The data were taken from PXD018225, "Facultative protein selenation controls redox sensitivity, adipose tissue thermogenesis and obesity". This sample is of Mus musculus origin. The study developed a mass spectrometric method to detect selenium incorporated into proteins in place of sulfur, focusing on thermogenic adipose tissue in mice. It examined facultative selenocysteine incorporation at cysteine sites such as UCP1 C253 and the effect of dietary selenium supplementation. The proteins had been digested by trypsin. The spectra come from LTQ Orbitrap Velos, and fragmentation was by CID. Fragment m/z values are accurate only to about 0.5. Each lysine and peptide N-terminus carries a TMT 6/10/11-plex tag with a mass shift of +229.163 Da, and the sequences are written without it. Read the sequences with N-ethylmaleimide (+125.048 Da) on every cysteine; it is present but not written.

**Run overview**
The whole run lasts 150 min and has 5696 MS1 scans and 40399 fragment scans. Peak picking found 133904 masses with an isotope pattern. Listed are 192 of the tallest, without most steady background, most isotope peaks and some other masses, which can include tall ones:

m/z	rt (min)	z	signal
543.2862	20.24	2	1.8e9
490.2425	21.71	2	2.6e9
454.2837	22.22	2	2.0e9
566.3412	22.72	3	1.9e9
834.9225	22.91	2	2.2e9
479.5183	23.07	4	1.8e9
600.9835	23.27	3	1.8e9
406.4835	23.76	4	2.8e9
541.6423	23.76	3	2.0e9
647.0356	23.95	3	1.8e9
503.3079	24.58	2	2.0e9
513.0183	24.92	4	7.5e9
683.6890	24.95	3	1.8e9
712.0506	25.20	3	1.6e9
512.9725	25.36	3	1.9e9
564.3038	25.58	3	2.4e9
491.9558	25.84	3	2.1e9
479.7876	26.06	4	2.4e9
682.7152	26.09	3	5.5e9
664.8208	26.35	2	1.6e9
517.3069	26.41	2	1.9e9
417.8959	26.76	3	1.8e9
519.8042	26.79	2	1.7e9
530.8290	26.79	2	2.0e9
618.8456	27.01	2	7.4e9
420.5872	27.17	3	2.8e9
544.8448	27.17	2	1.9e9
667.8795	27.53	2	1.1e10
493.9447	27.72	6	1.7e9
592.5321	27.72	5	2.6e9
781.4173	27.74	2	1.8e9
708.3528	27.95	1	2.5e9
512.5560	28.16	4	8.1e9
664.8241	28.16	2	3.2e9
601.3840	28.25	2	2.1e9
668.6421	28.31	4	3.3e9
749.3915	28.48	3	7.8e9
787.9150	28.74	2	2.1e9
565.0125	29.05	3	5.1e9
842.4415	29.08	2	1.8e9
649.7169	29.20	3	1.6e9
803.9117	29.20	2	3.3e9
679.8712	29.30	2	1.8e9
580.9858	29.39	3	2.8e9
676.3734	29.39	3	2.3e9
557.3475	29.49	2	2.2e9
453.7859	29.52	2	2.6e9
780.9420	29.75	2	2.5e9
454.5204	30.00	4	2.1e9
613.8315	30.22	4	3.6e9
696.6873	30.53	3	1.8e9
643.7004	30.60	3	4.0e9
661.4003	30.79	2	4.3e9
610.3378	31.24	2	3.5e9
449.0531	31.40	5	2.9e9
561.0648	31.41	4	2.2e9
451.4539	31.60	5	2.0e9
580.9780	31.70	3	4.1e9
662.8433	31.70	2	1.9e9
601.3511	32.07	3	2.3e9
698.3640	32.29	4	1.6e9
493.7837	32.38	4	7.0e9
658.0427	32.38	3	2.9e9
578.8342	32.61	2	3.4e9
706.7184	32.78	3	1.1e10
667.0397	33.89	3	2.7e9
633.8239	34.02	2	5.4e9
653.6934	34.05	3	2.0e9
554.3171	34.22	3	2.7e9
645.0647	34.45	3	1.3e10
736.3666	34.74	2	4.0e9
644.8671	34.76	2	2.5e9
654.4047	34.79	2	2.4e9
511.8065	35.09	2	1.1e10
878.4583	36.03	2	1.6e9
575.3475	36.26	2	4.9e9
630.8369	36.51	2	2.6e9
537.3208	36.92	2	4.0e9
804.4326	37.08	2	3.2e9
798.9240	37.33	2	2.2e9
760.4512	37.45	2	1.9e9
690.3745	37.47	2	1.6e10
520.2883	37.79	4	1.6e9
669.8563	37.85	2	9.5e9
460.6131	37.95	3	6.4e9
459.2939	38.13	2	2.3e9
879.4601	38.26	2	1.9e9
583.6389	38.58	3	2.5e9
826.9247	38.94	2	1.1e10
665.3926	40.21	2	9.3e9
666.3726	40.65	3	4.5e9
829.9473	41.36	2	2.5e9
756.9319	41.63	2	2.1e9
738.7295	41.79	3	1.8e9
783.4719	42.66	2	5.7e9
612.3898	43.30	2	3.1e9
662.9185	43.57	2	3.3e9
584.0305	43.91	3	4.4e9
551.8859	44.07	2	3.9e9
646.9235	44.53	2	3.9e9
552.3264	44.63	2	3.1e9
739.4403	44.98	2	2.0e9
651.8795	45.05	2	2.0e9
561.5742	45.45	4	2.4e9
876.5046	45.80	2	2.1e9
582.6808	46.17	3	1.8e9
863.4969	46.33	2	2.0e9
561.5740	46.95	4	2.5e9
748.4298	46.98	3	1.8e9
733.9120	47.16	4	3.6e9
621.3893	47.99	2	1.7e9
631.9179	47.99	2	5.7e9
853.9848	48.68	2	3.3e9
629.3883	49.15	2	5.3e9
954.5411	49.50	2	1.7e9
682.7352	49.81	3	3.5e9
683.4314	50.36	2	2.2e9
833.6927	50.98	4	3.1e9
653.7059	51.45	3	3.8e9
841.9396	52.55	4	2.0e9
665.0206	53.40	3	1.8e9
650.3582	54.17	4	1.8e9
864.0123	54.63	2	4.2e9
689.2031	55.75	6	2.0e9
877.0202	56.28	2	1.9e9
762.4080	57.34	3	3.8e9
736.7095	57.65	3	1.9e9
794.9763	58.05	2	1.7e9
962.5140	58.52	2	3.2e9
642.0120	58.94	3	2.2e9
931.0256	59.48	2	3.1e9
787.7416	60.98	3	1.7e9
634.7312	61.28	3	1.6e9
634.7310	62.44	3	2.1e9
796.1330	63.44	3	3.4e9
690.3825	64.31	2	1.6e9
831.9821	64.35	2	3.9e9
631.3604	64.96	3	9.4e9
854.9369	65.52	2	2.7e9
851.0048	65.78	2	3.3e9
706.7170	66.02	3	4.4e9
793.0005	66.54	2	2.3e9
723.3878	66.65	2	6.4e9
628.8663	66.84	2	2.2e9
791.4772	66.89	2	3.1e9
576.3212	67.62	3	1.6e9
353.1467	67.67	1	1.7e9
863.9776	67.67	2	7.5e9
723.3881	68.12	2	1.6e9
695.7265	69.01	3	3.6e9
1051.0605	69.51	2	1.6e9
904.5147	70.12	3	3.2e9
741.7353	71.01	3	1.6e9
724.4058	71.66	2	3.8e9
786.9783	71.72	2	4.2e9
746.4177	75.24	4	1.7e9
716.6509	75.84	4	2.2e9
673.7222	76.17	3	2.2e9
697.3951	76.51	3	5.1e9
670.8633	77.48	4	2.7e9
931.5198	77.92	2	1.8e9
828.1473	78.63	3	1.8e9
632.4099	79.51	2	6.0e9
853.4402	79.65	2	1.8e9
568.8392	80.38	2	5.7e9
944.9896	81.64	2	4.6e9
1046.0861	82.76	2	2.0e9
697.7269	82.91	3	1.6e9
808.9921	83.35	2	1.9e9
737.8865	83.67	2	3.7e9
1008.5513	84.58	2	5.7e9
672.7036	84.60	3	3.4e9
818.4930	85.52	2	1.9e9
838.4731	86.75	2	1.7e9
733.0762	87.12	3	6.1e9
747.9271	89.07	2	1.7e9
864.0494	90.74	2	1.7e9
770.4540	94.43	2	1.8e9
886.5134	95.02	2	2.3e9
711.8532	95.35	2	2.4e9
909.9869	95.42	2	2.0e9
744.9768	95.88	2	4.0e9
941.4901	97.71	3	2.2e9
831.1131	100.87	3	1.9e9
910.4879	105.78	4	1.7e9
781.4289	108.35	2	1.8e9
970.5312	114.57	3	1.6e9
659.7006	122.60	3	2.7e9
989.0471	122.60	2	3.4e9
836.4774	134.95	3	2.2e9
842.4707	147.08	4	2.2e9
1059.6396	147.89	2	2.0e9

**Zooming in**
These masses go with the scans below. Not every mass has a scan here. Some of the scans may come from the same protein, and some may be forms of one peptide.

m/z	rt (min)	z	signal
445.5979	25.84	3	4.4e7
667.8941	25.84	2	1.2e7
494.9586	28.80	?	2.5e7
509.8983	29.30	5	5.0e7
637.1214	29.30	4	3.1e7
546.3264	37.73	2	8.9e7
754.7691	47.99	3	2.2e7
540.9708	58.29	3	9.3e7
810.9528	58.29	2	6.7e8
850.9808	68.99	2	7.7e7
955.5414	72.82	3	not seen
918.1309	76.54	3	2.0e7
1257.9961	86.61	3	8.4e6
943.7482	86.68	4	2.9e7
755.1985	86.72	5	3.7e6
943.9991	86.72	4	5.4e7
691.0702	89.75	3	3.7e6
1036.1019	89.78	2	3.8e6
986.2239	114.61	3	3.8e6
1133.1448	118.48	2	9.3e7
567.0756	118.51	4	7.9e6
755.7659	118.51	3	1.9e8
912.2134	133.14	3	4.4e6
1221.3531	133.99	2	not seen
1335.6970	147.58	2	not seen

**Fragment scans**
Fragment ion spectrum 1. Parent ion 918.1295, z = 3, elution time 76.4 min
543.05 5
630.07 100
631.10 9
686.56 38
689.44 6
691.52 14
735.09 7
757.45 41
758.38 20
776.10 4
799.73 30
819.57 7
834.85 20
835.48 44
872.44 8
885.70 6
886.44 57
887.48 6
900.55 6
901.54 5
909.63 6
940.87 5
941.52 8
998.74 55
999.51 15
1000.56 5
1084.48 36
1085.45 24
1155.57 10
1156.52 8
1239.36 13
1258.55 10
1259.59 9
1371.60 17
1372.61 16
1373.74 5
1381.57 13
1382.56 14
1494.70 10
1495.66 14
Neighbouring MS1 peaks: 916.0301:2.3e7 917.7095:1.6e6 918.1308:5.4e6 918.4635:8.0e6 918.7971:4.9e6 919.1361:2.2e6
First choice: SRSELCLDLPEAPDDPAALETR
Reliability: strong, 90%
Competing matches: none in contention
Peak assignments: 630.07 = b8^2, 686.56 = b9^2, 689.44 = b4, 691.52 = y13^2, 735.09 = b10^2, 757.45 = y7, 758.38 = y7+i, 799.73 = b11^2, 834.85 = b12^2, 872.44 = y8, 940.87 = b14^2, 998.74 = b15^2, 1084.48 = y10, 1085.45 = y10+i, 1155.57 = y11, 1156.52 = y11+i, 1239.36 = b20^2, 1258.55 = b8, 1259.59 = b8+i, 1371.60 = b9, 1372.61 = b9+i, 1381.57 = y13, 1382.56 = y13+i, 1494.70 = y14

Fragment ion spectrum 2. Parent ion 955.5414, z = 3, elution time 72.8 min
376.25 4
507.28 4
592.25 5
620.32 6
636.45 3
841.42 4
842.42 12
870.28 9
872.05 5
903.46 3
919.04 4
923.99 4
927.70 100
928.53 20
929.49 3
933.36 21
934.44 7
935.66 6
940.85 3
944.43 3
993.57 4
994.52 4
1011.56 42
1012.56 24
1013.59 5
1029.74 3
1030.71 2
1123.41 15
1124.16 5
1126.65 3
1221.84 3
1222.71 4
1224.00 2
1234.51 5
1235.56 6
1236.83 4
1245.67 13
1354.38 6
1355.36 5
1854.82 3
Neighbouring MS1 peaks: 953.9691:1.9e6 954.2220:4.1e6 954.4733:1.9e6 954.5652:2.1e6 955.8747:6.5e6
First choice: YNIPYIETSAKDPPLNVDK
Reliability: very strong, 99%
Competing matches: none in contention
Peak assignments: 376.25 = y1, 507.28 = b2, 592.25 = a3, 620.32 = b3, 870.28 = b11^2, 872.05 = y12^2, 927.70 = b12^2, 1011.56 = y7, 1012.56 = y7+i, 1123.41 = y16^2, 1126.65 = y8, 1245.67 = b18^2

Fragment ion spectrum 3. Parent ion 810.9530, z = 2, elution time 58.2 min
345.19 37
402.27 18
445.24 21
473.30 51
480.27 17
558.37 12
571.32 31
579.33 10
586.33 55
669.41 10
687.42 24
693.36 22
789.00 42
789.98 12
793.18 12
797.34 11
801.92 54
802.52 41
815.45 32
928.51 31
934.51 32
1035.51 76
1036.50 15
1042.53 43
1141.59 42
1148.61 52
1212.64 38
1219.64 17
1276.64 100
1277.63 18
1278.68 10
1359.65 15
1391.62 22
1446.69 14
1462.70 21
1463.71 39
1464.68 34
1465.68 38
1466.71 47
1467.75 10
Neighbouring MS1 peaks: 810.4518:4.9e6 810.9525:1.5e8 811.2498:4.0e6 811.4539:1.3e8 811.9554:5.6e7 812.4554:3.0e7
First choice: DGALTQLNVAFSR
Reliability: very strong, 99%
Competing matches: none in contention
Peak assignments: 345.19 = b1, 402.27 = b2, 445.24 = a3, 473.30 = b3, 480.27 = y4, 558.37 = a4, 579.33 = y5, 586.33 = b4, 669.41 = b5-H2O, 687.42 = b5, 693.36 = y6, 797.34 = b6-H2O, 801.92 = precursor-H2O^2, 815.45 = b6, 928.51 = b7, 934.51 = y8, 1035.51 = y9, 1036.50 = y9+i, 1042.53 = b8, 1141.59 = b9, 1148.61 = y10, 1212.64 = b10, 1219.64 = y11, 1276.64 = y12, 1277.63 = y12+i, 1359.65 = b11, 1446.69 = b12

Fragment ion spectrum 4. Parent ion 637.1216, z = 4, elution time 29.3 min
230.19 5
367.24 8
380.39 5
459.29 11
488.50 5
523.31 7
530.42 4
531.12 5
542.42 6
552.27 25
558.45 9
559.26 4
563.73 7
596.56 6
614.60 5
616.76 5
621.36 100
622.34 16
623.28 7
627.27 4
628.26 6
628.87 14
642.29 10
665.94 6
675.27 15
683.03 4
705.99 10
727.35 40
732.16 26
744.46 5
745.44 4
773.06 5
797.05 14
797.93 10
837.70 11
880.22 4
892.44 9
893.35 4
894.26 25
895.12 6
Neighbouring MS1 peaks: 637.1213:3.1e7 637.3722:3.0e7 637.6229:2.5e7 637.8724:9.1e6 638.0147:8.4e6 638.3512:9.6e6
First choice: HPELADKNVPNLHVM(+15.99)K
Reliability: very strong, 99%
Competing matches: none in contention
Peak assignments: 367.24 = b1, 523.31 = y2, 542.42 = y7^2, 552.27 = y10^3, 622.34 = y3, 623.28 = y3+i, 642.29 = b13^3, 675.27 = b14^3, 727.35 = y15^3, 732.16 = b9^2, 837.70 = b11^2, 892.44 = b6, 893.35 = b6+i, 894.26 = b12^2

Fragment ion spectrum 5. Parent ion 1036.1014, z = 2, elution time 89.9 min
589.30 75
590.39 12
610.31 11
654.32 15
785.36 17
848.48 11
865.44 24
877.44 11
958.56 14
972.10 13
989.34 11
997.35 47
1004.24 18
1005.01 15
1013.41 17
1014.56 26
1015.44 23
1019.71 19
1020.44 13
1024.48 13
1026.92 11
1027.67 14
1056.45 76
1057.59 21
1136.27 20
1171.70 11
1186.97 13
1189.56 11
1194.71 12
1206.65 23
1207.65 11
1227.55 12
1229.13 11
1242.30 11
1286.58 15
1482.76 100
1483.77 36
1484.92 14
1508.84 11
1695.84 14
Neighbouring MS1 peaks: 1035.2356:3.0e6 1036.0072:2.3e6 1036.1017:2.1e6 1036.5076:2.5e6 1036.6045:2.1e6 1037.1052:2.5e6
First choice: FSVGSASPSSVLLYAK
Reliability: strong, 90%
Competing matches: none in contention
Peak assignments: 610.31 = y3, 865.44 = b7, 1026.92 = precursor-H2O^2, 1136.27 = b10, 1189.56 = y9-NH3, 1206.65 = y9, 1207.65 = y9+i, 1508.84 = y13, 1695.84 = b15

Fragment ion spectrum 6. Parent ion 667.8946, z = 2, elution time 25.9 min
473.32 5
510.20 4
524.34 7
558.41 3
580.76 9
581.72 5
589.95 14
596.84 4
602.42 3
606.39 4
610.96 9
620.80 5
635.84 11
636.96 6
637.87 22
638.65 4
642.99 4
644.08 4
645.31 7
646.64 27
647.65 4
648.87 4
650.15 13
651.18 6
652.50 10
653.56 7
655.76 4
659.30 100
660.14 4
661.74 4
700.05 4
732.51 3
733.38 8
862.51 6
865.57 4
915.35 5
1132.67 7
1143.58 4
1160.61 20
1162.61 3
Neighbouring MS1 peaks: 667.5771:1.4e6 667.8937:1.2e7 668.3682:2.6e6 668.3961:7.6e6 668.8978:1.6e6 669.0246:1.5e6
First choice: SREFANLIR
Reliability: very strong, 98%
Competing matches: none in contention
Peak assignments: 473.32 = b2, 580.76 = b8^2, 602.42 = b3, 659.30 = precursor-H2O^2, 732.51 = b4-NH3, 733.38 = y6, 862.51 = y7, 1132.67 = a8, 1143.58 = b8-NH3, 1160.61 = b8

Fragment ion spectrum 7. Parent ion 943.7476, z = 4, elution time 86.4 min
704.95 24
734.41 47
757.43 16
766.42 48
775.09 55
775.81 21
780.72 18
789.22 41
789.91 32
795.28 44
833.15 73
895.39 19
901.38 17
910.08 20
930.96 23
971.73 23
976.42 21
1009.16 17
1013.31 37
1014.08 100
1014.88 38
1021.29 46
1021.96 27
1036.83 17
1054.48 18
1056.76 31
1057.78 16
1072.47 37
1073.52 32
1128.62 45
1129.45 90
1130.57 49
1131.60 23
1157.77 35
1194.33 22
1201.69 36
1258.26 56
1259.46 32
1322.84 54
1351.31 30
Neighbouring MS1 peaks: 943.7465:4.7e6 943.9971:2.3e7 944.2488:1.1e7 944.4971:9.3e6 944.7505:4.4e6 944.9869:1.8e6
First choice: VLSPAECPQLRPPGAAVATTSLEGPQLSQESQR
Reliability: strong, 90%
Competing matches: none in contention
Peak assignments: 734.41 = y6, 775.09 = b11^2, 971.73 = b16^2, 1021.29 = b17^2, 1054.48 = b7, 1056.76 = b18^2, 1072.47 = y9, 1073.52 = y9+i, 1129.45 = y10, 1130.57 = y10+i, 1157.77 = b20^2

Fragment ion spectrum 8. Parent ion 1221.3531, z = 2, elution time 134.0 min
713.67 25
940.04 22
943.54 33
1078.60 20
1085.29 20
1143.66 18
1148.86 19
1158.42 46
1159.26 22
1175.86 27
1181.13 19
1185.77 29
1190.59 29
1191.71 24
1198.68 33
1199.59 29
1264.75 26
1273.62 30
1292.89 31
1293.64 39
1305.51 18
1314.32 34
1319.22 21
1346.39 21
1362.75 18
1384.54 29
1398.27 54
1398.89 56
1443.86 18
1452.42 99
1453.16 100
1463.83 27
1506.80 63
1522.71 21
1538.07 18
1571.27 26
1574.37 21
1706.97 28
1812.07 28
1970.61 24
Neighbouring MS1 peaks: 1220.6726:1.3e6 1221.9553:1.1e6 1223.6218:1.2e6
First choice: none found

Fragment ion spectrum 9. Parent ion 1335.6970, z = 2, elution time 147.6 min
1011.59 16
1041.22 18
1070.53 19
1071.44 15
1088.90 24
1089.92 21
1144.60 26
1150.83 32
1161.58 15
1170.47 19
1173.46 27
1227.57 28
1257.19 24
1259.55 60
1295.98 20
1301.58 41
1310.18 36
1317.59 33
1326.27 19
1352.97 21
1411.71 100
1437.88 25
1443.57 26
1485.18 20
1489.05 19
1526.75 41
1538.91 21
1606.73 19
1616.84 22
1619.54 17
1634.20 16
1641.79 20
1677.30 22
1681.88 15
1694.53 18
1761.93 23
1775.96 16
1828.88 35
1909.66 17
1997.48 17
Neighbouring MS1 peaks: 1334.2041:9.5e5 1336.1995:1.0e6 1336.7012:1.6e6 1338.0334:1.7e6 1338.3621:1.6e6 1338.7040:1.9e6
First choice: TCGNISVDDLAYFLEVAEK
Reliability: strong, 90%
Competing matches: none in contention
Peak assignments: 1011.59 = b7-H2O, 1144.60 = b8, 1170.47 = y18^2, 1227.57 = y8, 1259.55 = b9, 1411.71 = y10, 1443.57 = b11, 1526.75 = y11, 1606.73 = b12, 1641.79 = y12

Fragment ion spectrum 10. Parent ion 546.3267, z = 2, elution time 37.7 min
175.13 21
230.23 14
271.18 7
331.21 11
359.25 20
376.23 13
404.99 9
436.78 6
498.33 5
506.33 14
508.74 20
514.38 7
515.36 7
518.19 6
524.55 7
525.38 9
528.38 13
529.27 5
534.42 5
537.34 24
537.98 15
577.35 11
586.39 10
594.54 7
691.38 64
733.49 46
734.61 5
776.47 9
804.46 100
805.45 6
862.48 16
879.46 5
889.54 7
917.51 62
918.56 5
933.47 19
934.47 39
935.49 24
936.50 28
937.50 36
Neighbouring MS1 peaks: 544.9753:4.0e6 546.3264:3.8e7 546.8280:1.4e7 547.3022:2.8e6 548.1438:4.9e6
Relative to scan 6, this peptide measures about 243.14 Da lighter. Recurring here: that scan's y6. Shifted by that mass: scan 6's b3 to 359.25 (b1 here), b8 to 917.51 (b6 here).
First choice: EFANLIR
Reliability: very strong, 99%
Competing matches: none in contention
Peak assignments: 175.13 = y1, 271.18 = y2-NH3, 331.21 = a1, 359.25 = b1, 498.33 = y4-NH3, 506.33 = b2, 515.36 = y4, 537.34 = precursor-H2O^2, 577.35 = b3, 586.39 = y5, 691.38 = b4, 733.49 = y6, 734.61 = y6+i, 776.47 = a5, 804.46 = b5, 805.45 = b5+i, 889.54 = a6, 917.51 = b6, 918.56 = b6+i

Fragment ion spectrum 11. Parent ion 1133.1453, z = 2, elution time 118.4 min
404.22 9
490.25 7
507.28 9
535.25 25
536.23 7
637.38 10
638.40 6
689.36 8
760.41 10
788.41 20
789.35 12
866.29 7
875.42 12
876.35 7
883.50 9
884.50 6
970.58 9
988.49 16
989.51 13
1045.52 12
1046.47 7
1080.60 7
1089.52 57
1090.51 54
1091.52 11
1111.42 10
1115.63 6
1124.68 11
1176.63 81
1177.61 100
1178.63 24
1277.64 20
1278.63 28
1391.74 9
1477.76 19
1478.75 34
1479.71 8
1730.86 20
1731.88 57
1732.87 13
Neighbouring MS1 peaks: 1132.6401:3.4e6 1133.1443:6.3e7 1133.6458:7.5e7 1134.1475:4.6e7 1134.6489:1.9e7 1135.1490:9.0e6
First choice: SSMPGVSLTPPVFVFNK
Reliability: very strong, 99%
Competing matches: none in contention
Peak assignments: 404.22 = b2, 490.25 = y2, 507.28 = a3, 535.25 = b3, 536.23 = b3+i, 637.38 = y3, 689.36 = b5, 760.41 = a6, 788.41 = b6, 789.35 = b6+i, 875.42 = b7, 876.35 = b7+i, 883.50 = y5, 884.50 = y5+i, 970.58 = b8-H2O, 988.49 = b8, 1089.52 = b9, 1176.63 = y8, 1277.64 = y9, 1477.76 = y11, 1730.86 = y14

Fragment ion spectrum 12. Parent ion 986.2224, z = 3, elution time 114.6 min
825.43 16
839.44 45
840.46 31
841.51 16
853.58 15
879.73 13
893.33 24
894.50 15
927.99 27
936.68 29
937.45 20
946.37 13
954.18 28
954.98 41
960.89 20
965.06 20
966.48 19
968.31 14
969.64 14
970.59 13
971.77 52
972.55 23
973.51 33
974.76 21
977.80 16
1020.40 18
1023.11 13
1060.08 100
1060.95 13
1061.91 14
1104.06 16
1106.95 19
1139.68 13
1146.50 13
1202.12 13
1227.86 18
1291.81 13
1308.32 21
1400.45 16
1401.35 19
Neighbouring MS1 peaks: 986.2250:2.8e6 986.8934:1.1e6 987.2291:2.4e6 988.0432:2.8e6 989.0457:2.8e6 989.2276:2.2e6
First choice: no confident match

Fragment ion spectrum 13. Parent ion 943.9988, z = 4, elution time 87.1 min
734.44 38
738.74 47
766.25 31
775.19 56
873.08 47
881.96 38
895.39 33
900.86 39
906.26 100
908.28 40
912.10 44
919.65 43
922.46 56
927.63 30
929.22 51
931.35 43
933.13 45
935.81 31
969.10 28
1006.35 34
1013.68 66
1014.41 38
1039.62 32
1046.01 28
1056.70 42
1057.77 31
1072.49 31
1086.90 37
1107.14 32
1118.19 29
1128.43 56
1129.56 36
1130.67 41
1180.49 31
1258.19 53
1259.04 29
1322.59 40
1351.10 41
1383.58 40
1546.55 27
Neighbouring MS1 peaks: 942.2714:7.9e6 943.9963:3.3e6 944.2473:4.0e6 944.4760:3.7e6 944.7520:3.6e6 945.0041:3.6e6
First choice: VLSPAECPQLRPPGAAVATTSLEGPQLSQESQR picked at isotope +1
Reliability: strong, 90%
Competing matches: none in contention
Peak assignments: 734.44 = y6, 775.19 = b11^2, 1056.70 = b18^2, 1072.49 = y9, 1107.14 = b19^2, 1322.59 = b23^2

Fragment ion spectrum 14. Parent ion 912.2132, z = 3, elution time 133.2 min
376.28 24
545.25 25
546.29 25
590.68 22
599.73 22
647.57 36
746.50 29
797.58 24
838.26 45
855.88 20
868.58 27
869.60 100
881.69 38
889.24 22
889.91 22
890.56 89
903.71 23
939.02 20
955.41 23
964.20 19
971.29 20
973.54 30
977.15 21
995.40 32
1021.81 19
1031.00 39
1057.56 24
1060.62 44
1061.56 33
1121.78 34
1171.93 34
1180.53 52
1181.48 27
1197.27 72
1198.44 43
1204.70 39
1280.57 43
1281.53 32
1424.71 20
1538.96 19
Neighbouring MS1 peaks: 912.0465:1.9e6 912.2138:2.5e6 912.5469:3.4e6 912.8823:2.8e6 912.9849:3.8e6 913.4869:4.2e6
First choice: LPEEVVQSSILLHSNLASLVK
Reliability: very strong, 99%
Competing matches: none in contention
Peak assignments: 376.28 = y1, 599.73 = b9^2 or y9^2, 746.50 = y5, 797.58 = b5, 838.26 = b13^2, 855.88 = y14^2, 868.58 = a6, 881.69 = b14^2, 939.02 = b15^2, 955.41 = y7-H2O, 973.54 = y7, 995.40 = b16^2, 1021.81 = b17-H2O^2, 1031.00 = b17^2, 1060.62 = y8, 1061.56 = y8+i, 1121.78 = b19-H2O^2, 1180.53 = b20^2 or b9-H2O, 1424.71 = b11

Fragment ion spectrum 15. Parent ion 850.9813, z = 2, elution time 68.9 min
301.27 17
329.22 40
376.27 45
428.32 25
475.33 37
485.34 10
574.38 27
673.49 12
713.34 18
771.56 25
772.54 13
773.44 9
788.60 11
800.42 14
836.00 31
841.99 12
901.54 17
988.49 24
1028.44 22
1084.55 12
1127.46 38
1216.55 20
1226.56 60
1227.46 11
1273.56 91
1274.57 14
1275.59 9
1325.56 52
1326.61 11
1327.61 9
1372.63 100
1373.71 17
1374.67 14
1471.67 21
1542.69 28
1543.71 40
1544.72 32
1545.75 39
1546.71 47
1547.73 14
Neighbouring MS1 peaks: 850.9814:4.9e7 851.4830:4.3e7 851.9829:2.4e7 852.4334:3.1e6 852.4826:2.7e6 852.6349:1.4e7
First choice: VVGCSCVVVK
Reliability: very strong, 99%
Competing matches: none in contention
Peak assignments: 301.27 = a1, 329.22 = b1, 376.27 = y1, 428.32 = b2, 475.33 = y2, 485.34 = b3, 574.38 = y3, 673.49 = y4, 713.34 = b4, 800.42 = b5, 841.99 = precursor-H2O^2, 901.54 = y5, 988.49 = y6, 1028.44 = b6, 1127.46 = b7, 1216.55 = y7, 1226.56 = b8, 1227.46 = b8+i, 1273.56 = y8, 1274.57 = y8+i, 1325.56 = b9, 1326.61 = b9+i, 1372.63 = y9, 1373.71 = y9+i

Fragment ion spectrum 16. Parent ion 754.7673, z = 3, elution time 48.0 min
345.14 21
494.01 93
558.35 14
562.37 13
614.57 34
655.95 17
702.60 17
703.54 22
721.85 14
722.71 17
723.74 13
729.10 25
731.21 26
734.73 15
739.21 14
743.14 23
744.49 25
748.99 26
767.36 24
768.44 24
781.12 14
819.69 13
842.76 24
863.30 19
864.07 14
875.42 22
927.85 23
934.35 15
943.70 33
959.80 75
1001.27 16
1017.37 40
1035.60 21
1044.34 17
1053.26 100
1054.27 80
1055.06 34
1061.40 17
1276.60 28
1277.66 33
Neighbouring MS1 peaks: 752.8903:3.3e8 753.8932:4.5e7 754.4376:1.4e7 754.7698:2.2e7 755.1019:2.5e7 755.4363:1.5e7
First choice: FHKDGALTQLNVAFSR
Reliability: very strong, 99%
Competing matches: none in contention
Peak assignments: 494.01 = b4^2, 562.37 = y5-NH3 or b11^3, 614.57 = b7^2, 655.95 = b8-H2O^2, 729.10 = b9^2, 748.99 = precursor-H2O^3, 842.76 = b11^2, 875.42 = y14^2, 927.85 = b13^2, 943.70 = y15^2, 1001.27 = b14^2, 1035.60 = y9, 1276.60 = y12

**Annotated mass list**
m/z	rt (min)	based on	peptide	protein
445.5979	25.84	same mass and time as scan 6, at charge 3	SREFANLIR	Tmcc3
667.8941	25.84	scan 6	SREFANLIR	Tmcc3
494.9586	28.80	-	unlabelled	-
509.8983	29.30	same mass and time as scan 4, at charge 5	HPELADKNVPNLHVM(+15.99)K	Rps10
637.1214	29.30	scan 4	HPELADKNVPNLHVM(+15.99)K	Rps10
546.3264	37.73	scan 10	EFANLIR	Tmcc3
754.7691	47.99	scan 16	FHKDGALTQLNVAFSR	Por
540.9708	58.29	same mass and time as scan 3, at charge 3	DGALTQLNVAFSR	Por
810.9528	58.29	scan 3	DGALTQLNVAFSR	Por
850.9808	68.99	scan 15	VVGCSCVVVK	Rps12
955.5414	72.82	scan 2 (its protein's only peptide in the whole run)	YNIPYIETSAKDPPLNVDK	Mras (rests on one peptide)
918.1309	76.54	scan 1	SRSELCLDLPEAPDDPAALETR	Kank2
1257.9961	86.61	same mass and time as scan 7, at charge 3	VLSPAECPQLRPPGAAVATTSLEGPQLSQESQR	Kank2
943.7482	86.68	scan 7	VLSPAECPQLRPPGAAVATTSLEGPQLSQESQR	Kank2
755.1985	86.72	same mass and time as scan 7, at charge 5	VLSPAECPQLRPPGAAVATTSLEGPQLSQESQR	Kank2
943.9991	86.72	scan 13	VLSPAECPQLRPPGAAVATTSLEGPQLSQESQR picked at isotope +1	Kank2
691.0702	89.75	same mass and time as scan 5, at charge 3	FSVGSASPSSVLLYAK	Gnpat
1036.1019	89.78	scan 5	FSVGSASPSSVLLYAK	Gnpat
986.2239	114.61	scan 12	unlabelled	-
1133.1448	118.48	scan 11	SSMPGVSLTPPVFVFNK	Tmcc3
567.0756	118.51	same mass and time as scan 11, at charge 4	SSMPGVSLTPPVFVFNK	Tmcc3
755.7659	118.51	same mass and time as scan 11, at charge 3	SSMPGVSLTPPVFVFNK	Tmcc3
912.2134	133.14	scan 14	LPEEVVQSSILLHSNLASLVK	Gnpat
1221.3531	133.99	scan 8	unlabelled	-
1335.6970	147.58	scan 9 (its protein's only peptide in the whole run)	TCGNISVDDLAYFLEVAEK	ESTM25 (rests on one peptide)

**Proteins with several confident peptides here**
- Scans 1, 7 and 13: 2 peptides of KN motif and ankyrin repeat domain-containing protein 2 (Kank2, Q8BX02). These scans cover residues 246-267 and 530-562 of its 843 residues.
- Scans 3 and 16: 2 peptides of NADPH--cytochrome P450 reductase (Por, P37040). These scans cover residues 582-597 of its 678 residues.
- Scans 5 and 14: 2 peptides of Dihydroxyacetone phosphate acyltransferase (Gnpat, P98192). These scans cover residues 11-26 and 429-449 of its 678 residues.
- Scans 6, 10 and 11: 3 peptides of Transmembrane and coiled-coil domain protein 3 (Tmcc3, Q8R310). These scans cover residues 186-211 of its 477 residues.